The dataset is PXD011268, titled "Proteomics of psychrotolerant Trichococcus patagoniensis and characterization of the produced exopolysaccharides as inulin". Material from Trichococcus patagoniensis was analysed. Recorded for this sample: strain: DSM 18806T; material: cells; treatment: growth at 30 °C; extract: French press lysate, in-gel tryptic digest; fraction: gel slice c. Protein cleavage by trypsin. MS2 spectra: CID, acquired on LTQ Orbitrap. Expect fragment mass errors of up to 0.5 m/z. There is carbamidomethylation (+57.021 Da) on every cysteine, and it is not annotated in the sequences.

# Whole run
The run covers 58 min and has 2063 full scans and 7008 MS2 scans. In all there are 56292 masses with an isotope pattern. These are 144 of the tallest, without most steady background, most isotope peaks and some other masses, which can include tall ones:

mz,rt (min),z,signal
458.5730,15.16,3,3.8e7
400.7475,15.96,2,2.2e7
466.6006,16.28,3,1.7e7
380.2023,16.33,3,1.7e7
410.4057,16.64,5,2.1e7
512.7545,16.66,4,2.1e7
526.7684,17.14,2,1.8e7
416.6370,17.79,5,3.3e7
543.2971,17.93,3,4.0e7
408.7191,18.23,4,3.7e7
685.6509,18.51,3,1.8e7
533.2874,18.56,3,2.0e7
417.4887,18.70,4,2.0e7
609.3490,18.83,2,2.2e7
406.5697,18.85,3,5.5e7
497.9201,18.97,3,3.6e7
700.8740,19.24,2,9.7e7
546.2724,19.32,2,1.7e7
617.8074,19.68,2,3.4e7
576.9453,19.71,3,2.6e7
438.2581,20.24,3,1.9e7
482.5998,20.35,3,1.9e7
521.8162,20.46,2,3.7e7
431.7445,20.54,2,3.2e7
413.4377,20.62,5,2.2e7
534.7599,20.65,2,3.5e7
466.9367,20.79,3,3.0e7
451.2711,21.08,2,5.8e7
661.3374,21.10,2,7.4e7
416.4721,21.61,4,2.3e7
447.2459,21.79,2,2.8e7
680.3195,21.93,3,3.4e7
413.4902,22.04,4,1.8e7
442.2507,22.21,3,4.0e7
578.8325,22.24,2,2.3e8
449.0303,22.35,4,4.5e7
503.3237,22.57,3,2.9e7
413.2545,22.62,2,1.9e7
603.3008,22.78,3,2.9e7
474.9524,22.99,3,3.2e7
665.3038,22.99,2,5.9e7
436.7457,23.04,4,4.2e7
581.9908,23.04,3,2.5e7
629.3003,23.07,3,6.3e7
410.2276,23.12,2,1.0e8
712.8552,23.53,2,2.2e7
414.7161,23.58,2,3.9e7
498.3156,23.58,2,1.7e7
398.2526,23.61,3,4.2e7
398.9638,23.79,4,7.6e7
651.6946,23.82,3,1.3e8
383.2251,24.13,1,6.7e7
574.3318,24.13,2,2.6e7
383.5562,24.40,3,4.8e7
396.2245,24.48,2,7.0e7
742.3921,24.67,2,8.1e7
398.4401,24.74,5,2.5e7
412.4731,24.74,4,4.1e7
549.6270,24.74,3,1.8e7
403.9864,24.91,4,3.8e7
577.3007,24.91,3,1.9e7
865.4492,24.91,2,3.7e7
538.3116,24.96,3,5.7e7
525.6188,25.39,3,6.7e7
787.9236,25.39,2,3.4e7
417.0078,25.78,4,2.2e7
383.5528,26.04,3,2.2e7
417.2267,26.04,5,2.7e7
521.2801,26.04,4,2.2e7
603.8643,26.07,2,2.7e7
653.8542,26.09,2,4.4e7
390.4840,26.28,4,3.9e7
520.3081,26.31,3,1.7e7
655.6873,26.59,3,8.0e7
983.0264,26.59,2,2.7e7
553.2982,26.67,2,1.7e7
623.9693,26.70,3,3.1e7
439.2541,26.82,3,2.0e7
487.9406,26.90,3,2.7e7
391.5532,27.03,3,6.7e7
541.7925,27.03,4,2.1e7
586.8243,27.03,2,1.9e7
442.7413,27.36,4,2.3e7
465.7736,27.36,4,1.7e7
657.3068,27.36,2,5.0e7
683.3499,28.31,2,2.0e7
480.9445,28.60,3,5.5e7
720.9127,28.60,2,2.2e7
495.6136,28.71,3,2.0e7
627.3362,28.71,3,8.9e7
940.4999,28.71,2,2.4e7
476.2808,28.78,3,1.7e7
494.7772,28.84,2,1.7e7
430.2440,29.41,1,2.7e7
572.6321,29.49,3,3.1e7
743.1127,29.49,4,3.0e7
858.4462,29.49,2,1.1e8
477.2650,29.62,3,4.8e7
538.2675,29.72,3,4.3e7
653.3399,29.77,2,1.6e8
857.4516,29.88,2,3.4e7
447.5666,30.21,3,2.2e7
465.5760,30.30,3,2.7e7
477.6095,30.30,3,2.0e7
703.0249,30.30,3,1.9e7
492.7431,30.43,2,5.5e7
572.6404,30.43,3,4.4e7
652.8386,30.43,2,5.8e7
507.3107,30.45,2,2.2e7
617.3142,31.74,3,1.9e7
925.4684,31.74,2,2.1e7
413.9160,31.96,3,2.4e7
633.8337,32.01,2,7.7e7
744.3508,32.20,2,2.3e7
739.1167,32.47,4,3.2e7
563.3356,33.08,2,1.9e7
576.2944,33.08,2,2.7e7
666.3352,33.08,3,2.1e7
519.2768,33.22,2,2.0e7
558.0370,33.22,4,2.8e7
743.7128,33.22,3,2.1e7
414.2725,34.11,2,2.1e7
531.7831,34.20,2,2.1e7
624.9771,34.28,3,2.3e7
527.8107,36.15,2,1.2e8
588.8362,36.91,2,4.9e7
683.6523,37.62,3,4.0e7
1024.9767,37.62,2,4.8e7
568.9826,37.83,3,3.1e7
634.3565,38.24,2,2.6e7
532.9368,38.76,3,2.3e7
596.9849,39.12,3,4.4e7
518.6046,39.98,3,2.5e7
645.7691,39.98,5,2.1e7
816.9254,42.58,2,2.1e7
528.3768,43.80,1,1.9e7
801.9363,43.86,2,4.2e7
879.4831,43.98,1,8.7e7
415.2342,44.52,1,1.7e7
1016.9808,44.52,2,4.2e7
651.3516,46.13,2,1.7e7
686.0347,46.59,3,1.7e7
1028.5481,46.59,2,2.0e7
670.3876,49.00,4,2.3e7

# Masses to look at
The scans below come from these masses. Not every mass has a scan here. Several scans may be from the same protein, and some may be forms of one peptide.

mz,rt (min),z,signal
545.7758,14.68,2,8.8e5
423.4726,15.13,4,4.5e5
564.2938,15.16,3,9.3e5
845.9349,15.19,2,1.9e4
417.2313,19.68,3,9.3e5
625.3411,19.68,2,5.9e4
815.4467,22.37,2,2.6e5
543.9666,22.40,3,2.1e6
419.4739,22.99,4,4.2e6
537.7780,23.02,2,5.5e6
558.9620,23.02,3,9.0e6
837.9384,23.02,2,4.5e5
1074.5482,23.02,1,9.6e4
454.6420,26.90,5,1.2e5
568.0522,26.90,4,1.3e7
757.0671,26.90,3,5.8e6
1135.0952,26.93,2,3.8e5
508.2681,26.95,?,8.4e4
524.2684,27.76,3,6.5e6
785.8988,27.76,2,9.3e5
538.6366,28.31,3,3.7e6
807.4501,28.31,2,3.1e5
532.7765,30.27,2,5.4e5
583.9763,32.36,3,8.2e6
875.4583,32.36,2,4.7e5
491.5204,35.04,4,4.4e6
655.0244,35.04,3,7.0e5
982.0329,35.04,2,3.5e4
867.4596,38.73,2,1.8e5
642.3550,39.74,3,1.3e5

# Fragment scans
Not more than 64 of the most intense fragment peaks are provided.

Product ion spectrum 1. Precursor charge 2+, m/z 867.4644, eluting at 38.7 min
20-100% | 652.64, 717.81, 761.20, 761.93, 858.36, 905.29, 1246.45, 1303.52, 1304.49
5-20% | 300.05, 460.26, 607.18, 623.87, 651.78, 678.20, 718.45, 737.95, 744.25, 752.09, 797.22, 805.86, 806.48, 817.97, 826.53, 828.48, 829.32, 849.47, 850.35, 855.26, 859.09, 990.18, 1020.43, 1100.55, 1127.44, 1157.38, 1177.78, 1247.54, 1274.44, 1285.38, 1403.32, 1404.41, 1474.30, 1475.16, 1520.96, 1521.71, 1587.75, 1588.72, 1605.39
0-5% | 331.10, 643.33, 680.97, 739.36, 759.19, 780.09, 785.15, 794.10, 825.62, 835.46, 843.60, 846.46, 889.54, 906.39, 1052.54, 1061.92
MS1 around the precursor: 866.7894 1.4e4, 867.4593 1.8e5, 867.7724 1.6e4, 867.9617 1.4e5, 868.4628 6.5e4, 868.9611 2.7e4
Likeliest peptide: VLSMGPEDVKAFEALK (confident, 99%)
Fragment ions: 300.05 b3, 331.10 y3, 607.18 y5, 623.87 y11²⁺, 652.64 y12²⁺, 678.20 y6, 717.81 y13²⁺, 737.95 b14²⁺, 761.20 y14²⁺, 806.48 y7, 817.97 y15²⁺, 829.32 b8, 858.36 precursor-H2O²⁺, 859.09 precursor-NH3²⁺, 905.29 y8, 906.39 y8 M+1, 1020.43 y9, 1127.44 b11, 1246.45 y11, 1247.54 y11 M+1, 1274.44 b12, 1285.38 y12-H2O, 1303.52 y12, 1304.49 y12 M+1, 1403.32 b13, 1404.41 b13 M+1, 1474.30 b14, 1475.16 b14 M+1, 1587.75 b15, 1588.72 b15 M+1

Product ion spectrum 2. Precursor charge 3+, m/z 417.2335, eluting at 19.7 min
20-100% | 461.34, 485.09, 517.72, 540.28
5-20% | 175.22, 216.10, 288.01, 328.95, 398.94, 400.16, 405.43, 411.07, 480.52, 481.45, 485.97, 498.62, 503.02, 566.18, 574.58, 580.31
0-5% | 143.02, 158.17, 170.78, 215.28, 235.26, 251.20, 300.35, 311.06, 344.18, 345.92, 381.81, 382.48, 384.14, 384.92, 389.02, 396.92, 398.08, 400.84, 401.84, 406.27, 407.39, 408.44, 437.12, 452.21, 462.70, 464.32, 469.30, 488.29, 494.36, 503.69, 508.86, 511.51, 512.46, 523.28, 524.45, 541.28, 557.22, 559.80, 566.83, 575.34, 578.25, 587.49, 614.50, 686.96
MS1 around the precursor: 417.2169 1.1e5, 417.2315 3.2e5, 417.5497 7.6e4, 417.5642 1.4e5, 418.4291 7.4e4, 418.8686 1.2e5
Likeliest peptide: TNIPHIHYVR (confident, 99%)
Fragment ions: 175.22 y1, 216.10 b2, 461.34 y7²⁺, 517.72 y8²⁺, 574.58 y4 or y9²⁺

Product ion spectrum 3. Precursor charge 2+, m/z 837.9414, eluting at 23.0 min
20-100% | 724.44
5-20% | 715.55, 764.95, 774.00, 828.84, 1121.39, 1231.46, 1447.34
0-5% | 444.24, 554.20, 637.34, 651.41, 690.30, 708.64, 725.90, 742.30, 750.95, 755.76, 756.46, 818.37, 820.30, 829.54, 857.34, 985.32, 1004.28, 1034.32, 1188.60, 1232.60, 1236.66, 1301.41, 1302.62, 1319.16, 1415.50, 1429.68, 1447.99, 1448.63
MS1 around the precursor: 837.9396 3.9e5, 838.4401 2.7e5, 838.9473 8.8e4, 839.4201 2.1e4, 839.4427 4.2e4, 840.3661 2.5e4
Likeliest peptide: KVPNDSSEKMDALLK (confident, 99%)
Fragment ions: 444.24 y4, 554.20 b5, 690.30 y6, 724.44 y13²⁺, 764.95 b14²⁺ or y14-H2O²⁺, 774.00 y14²⁺, 818.37 y7, 828.84 precursor-H2O²⁺, 857.34 b8, 1121.39 y10, 1231.46 b11, 1232.60 b11 M+1, 1236.66 y11

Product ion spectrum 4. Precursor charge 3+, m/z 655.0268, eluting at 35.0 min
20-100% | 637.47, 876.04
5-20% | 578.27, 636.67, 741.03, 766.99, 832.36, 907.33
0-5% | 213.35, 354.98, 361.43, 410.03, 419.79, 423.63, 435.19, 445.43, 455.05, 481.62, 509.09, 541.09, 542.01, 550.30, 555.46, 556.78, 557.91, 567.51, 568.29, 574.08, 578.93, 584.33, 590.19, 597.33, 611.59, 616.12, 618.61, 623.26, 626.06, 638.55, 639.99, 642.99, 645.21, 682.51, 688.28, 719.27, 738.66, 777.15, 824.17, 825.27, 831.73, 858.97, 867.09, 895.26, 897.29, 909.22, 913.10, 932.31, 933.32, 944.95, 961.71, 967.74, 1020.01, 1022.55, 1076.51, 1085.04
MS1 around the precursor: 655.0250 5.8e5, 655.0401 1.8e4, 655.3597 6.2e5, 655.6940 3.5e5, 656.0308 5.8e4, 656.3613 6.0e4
Relative to scan 1, the neutral mass is about 229.14 Da heavier. Shifted by that mass, divided by the ion's charge: that scan's y12²⁺ to 766.99 (y14²⁺ here), y13²⁺ to 832.36 (y15²⁺ here), y14²⁺ to 876.04 (y16²⁺ here).
Likeliest peptide: VLSMGPEDVKAFEALKTK (confident, 99%)
Fragment ions: 578.27 y16-H2O³⁺, 637.47 b12²⁺, 766.99 y14²⁺, 832.36 y15²⁺, 876.04 y16²⁺

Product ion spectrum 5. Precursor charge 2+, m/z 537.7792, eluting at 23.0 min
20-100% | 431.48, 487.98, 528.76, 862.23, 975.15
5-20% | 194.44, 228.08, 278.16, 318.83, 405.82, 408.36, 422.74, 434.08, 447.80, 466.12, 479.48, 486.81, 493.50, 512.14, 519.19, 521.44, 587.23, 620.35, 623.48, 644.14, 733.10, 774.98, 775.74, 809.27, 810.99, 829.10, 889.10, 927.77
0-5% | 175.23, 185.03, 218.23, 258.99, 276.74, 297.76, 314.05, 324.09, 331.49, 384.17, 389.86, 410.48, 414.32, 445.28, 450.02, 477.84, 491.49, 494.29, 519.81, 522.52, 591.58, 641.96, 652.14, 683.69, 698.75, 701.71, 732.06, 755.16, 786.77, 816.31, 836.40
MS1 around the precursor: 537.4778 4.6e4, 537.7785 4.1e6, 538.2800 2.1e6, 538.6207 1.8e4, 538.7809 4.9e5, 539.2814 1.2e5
Relative to scan 1, this peptide measures about 659.37 Da lighter. Recurring here: scan 1's b8. Moved by the same mass, divided by the ion's charge: scan 1's y11 to 587.23 (y5 here), y12 to 644.14 (y6 here), y14²⁺ to 431.48 (y8²⁺ here).
Likeliest peptide: VLSMGPEDVK (confident, 99%)
Fragment ions: 185.03 a2, 228.08 y2-H2O, 422.74 y8-H2O²⁺, 431.48 y8²⁺, 487.98 b5, 528.76 precursor-H2O²⁺, 587.23 y5, 644.14 y6, 774.98 y7, 829.10 b8, 862.23 y8, 975.15 y9

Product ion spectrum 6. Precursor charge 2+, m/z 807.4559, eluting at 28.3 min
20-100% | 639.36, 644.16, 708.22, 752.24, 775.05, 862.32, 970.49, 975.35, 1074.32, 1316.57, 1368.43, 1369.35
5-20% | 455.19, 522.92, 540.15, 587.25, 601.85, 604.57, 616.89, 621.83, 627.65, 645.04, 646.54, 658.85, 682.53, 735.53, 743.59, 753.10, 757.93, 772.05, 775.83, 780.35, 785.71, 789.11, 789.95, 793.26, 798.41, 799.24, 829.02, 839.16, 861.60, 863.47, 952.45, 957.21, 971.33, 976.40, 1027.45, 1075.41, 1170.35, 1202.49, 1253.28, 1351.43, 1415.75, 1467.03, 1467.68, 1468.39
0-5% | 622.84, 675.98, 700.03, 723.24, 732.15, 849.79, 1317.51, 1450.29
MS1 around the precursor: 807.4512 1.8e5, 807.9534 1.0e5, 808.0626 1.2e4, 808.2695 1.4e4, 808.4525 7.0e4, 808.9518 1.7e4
Against scan 5, the neutral mass is about 539.35 Da heavier. The peaks in common include scan 5's y5, y6, y7, y8 and y9. Shifted by that mass: that scan's b5 to 1027.45 (b10 here), b8 to 1368.43 (b13 here).
Likeliest peptide: VVVNKVLSMGPEDVK (confident, 99%)
Fragment ions: 540.15 b5, 587.25 y5, 601.85 y11²⁺, 639.36 b6, 644.16 y6, 645.04 y6 M+1, 658.85 y12²⁺, 708.22 y13²⁺, 735.53 b7-NH3, 752.24 b7, 753.10 b7 M+1, 757.93 y14²⁺, 775.05 y7, 798.41 precursor-H2O²⁺, 799.24 precursor-NH3²⁺, 862.32 y8, 863.47 y8 M+1, 952.45 b9-H2O, 957.21 y9-H2O, 970.49 b9, 971.33 b9 M+1, 975.35 y9, 976.40 y9 M+1, 1027.45 b10, 1074.32 y10, 1075.41 y10 M+1, 1202.49 y11, 1316.57 y12, 1317.51 y12 M+1, 1351.43 b13-NH3, 1368.43 b13, 1369.35 b13 M+1, 1415.75 y13, 1467.68 b14

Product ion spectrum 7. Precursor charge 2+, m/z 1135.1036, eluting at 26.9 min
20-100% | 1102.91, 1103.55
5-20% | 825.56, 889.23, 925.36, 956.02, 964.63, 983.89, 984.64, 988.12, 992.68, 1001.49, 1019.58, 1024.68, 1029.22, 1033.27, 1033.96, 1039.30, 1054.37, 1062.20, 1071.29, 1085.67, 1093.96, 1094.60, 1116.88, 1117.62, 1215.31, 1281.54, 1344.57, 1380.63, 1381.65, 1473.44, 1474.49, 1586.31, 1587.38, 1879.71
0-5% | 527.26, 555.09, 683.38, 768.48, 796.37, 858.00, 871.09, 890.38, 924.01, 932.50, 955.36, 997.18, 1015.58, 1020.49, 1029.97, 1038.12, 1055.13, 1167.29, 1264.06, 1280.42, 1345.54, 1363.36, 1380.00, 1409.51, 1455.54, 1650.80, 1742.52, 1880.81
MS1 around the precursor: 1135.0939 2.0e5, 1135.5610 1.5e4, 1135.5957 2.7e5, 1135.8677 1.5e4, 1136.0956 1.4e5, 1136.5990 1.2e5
Likeliest peptide: VIEGGVKIEELNVGSM[Oxidation]AHSVGK (confident, 99%)
Fragment ions: 555.09 b6, 683.38 b7, 768.48 a8, 796.37 b8, 858.00 y16²⁺, 889.23 y9, 890.38 y9 M+1, 925.36 b9, 964.63 y19²⁺, 988.12 y10, 1033.27 b20²⁺, 1054.37 b10, 1215.31 y12, 1281.54 b12, 1344.57 y13, 1345.54 y13 M+1, 1380.63 b13, 1381.65 b13 M+1, 1455.54 y14-H2O, 1473.44 y14, 1474.49 y14 M+1, 1879.71 b18, 1880.81 b18 M+1

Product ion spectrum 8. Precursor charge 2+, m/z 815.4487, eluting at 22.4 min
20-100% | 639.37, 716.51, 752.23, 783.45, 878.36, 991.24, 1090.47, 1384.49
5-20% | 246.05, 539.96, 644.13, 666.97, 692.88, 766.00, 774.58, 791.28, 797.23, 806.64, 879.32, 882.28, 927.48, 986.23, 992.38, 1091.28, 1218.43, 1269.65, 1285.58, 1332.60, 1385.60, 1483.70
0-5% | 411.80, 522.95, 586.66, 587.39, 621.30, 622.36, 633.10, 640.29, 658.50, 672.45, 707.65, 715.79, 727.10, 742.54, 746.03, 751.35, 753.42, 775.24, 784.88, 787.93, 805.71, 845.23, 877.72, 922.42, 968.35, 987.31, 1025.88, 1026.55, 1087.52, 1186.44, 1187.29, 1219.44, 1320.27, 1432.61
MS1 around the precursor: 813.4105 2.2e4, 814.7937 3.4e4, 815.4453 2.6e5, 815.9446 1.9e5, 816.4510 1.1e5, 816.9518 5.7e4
Relative to scan 6, the neutral mass is about 15.99 Da heavier. Recurring here: that scan's b5, b6, b7 and y6. Shifted by that mass: scan 6's b9 to 986.23, b13 to 1384.49, b14 to 1483.70, y7 to 791.28, y8 to 878.36.
Likeliest peptide: VVVNKVLSM[Oxidation]GPEDVK (confident, 99%)
Fragment ions: 246.05 y2, 539.96 b5, 621.30 b6-H2O, 639.37 b6, 640.29 b6 M+1, 644.13 y6, 716.51 y13²⁺, 752.23 b7, 753.42 b7 M+1, 766.00 y14²⁺, 791.28 y7, 878.36 y8, 879.32 y8 M+1, 968.35 b9-H2O, 986.23 b9, 987.31 b9 M+1, 991.24 y9, 992.38 y9 M+1, 1026.55 b10-NH3, 1090.47 y10, 1091.28 y10 M+1, 1218.43 y11, 1219.44 y11 M+1, 1269.65 b12, 1332.60 y12, 1384.49 b13, 1385.60 b13 M+1, 1483.70 b14

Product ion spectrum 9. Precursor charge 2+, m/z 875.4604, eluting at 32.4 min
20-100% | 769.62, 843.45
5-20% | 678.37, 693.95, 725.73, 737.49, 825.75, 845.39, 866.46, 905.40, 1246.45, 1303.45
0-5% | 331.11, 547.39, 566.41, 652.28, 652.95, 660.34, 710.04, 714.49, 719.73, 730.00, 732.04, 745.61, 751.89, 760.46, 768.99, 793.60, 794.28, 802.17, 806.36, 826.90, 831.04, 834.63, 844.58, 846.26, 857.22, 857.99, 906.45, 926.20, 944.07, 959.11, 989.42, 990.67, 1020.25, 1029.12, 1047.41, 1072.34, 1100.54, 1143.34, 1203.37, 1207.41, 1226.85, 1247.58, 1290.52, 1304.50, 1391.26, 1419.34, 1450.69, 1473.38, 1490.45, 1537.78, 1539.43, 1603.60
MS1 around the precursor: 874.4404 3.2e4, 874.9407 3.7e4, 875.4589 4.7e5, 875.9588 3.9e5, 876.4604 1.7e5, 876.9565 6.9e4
Relative to scan 1, the neutral mass is about 15.99 Da heavier. Recurring here: that scan's y3, y6, y7, y8, y9, y11, y12 and y12²⁺. Moved by the same mass: scan 1's b8 to 845.39, b11 to 1143.34, b12 to 1290.52, b14 to 1490.45, b15 to 1603.60.
Likeliest peptide: VLSM[Oxidation]GPEDVKAFEALK (confident, 99%)
Fragment ions: 331.11 y3, 652.28 y12²⁺, 678.37 y6, 725.73 y13²⁺, 769.62 y14²⁺, 806.36 y7, 825.75 y15²⁺, 845.39 b8, 846.26 b8 M+1, 866.46 precursor-H2O²⁺, 905.40 y8, 906.45 y8 M+1, 1020.25 y9, 1143.34 b11, 1246.45 y11, 1247.58 y11 M+1, 1290.52 b12, 1303.45 y12, 1304.50 y12 M+1, 1490.45 b14, 1537.78 y14, 1603.60 b15

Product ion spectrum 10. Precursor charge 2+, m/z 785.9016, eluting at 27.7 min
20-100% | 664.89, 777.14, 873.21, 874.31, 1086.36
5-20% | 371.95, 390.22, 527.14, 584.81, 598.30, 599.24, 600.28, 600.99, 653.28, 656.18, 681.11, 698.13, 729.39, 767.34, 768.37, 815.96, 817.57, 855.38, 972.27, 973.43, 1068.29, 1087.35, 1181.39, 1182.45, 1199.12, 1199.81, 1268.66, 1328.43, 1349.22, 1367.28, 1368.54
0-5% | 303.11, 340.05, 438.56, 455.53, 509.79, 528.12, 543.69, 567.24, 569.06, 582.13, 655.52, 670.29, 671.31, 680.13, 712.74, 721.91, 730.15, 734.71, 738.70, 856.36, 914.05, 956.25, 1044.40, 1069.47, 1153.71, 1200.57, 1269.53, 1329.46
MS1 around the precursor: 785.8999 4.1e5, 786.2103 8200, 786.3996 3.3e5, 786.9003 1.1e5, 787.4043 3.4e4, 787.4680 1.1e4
Likeliest peptide: IEELNVGSMAHSVGK (confident, 99%)
Fragment ions: 303.11 y3, 371.95 b3, 390.22 y4, 527.14 y5, 528.12 y5 M+1, 543.69 y11²⁺, 582.13 b5-NH3, 598.30 y6, 600.28 y12²⁺, 664.89 y13²⁺, 670.29 a6, 680.13 b6-H2O, 681.11 b6-NH3, 698.13 b6, 729.39 y7 or y14²⁺, 777.14 precursor-H2O²⁺, 855.38 y9-H2O, 873.21 y9, 874.31 y9 M+1, 956.25 b9-NH3, 972.27 y10, 1044.40 b10, 1068.29 y11-H2O, 1086.36 y11, 1087.35 y11 M+1, 1181.39 b11, 1268.66 b12, 1269.53 b12 M+1, 1328.43 y13, 1329.46 y13 M+1, 1367.28 b13

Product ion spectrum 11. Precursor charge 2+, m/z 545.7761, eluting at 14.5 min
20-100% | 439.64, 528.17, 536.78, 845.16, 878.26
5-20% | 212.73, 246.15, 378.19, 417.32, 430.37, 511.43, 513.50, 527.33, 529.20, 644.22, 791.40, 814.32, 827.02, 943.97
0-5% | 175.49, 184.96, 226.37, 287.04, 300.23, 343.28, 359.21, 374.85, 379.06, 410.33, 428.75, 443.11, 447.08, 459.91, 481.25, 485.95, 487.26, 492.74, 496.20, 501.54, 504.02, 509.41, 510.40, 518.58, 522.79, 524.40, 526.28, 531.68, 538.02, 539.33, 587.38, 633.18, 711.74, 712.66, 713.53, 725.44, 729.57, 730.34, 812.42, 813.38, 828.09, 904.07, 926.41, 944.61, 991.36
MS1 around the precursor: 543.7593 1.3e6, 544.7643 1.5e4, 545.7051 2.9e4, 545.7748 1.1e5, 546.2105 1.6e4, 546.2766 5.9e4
Relative to scan 5, this peptide measures about 15.99 Da heavier. The peaks in common include that scan's y6. Moved by the same mass, divided by the ion's charge: scan 5's b5 to 504.02, b8 to 845.16, y7 to 791.40, y8 to 878.26, y8²⁺ to 439.64.
Likeliest peptide: VLSM[Oxidation]GPEDVK (confident, 99%)
Fragment ions: 184.96 a2, 246.15 y2, 300.23 b3, 439.64 y8²⁺, 447.08 b4, 504.02 b5, 536.78 precursor-H2O²⁺, 644.22 y6, 730.34 b7, 791.40 y7, 827.02 b8-H2O, 828.09 b8-H2O M+1, 845.16 b8, 878.26 y8, 926.41 b9-H2O, 991.36 y9

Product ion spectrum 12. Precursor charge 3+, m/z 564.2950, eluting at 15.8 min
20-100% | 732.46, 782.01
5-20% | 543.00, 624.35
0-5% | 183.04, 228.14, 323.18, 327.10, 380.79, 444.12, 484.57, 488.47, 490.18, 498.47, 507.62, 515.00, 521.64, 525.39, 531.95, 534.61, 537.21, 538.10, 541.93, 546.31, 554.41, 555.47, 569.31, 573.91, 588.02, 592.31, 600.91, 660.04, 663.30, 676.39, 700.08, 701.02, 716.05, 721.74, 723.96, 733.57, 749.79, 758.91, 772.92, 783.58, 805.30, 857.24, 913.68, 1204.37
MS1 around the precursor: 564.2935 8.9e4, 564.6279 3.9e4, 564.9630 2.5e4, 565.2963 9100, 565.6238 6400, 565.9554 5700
Relative to scan 3, this peptide measures about 15.99 Da heavier. Shared peaks include scan 3's b5. Moved by the same mass, divided by the ion's charge: that scan's y13²⁺ to 732.46, y14²⁺ to 782.01.
Likeliest peptide: KVPNDSSEKM[Oxidation]DALLK (confident, 99%)
Fragment ions: 537.21 b5-NH3, 554.41 b5, 569.31 y10²⁺, 732.46 y13²⁺, 782.01 y14²⁺

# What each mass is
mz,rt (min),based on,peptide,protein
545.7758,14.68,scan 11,VLSM[Oxidation]GPEDVK,PTS system mannose-specific EIIAB component (A0A2T5IL11)
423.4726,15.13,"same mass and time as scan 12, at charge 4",KVPNDSSEKM[Oxidation]DALLK,PTS system mannose-specific EIIAB component (A0A2T5IL11)
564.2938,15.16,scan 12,KVPNDSSEKM[Oxidation]DALLK,PTS system mannose-specific EIIAB component (A0A2T5IL11)
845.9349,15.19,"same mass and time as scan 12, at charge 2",KVPNDSSEKM[Oxidation]DALLK,PTS system mannose-specific EIIAB component (A0A2T5IL11)
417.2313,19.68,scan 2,TNIPHIHYVR,UTP--glucose-1-phosphate uridylyltransferase (A0A2T5IQD7)
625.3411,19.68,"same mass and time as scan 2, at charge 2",TNIPHIHYVR,UTP--glucose-1-phosphate uridylyltransferase (A0A2T5IQD7)
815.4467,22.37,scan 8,VVVNKVLSM[Oxidation]GPEDVK,PTS system mannose-specific EIIAB component (A0A2T5IL11)
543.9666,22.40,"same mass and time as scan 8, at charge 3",VVVNKVLSM[Oxidation]GPEDVK,PTS system mannose-specific EIIAB component (A0A2T5IL11)
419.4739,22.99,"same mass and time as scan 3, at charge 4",KVPNDSSEKMDALLK,PTS system mannose-specific EIIAB component (A0A2T5IL11)
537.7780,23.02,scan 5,VLSMGPEDVK,PTS system mannose-specific EIIAB component (A0A2T5IL11)
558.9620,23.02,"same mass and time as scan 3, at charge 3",KVPNDSSEKMDALLK,PTS system mannose-specific EIIAB component (A0A2T5IL11)
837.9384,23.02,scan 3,KVPNDSSEKMDALLK,PTS system mannose-specific EIIAB component (A0A2T5IL11)
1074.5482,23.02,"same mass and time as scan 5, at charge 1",VLSMGPEDVK,PTS system mannose-specific EIIAB component (A0A2T5IL11)
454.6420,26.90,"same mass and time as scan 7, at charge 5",VIEGGVKIEELNVGSM[Oxidation]AHSVGK,PTS system mannose-specific EIIAB component (A0A2T5IL11)
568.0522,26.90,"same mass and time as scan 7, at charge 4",VIEGGVKIEELNVGSM[Oxidation]AHSVGK,PTS system mannose-specific EIIAB component (A0A2T5IL11)
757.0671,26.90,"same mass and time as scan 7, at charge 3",VIEGGVKIEELNVGSM[Oxidation]AHSVGK,PTS system mannose-specific EIIAB component (A0A2T5IL11)
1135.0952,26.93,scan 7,VIEGGVKIEELNVGSM[Oxidation]AHSVGK,PTS system mannose-specific EIIAB component (A0A2T5IL11)
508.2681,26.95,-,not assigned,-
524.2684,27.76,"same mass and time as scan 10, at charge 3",IEELNVGSMAHSVGK,PTS system mannose-specific EIIAB component (A0A2T5IL11)
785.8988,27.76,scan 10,IEELNVGSMAHSVGK,PTS system mannose-specific EIIAB component (A0A2T5IL11)
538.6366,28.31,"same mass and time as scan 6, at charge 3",VVVNKVLSMGPEDVK,PTS system mannose-specific EIIAB component (A0A2T5IL11)
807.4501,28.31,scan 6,VVVNKVLSMGPEDVK,PTS system mannose-specific EIIAB component (A0A2T5IL11)
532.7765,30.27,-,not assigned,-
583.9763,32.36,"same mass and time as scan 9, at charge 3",VLSM[Oxidation]GPEDVKAFEALK,PTS system mannose-specific EIIAB component (A0A2T5IL11)
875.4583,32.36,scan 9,VLSM[Oxidation]GPEDVKAFEALK,PTS system mannose-specific EIIAB component (A0A2T5IL11)
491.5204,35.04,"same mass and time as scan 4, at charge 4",VLSMGPEDVKAFEALKTK,PTS system mannose-specific EIIAB component (A0A2T5IL11)
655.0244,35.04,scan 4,VLSMGPEDVKAFEALKTK,PTS system mannose-specific EIIAB component (A0A2T5IL11)
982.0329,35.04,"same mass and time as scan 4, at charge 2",VLSMGPEDVKAFEALKTK,PTS system mannose-specific EIIAB component (A0A2T5IL11)
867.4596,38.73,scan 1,VLSMGPEDVKAFEALK,PTS system mannose-specific EIIAB component (A0A2T5IL11)
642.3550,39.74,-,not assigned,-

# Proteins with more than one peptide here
- Scans 1, 3, 4, 5, 6, 7, 8, 9, 10, 11 and 12: 7 peptides of PTS system mannose-specific EIIAB component (C8U37_10881, A0A2T5IL11). These scans cover residues 253-297 and 305-319 of its 328 residues.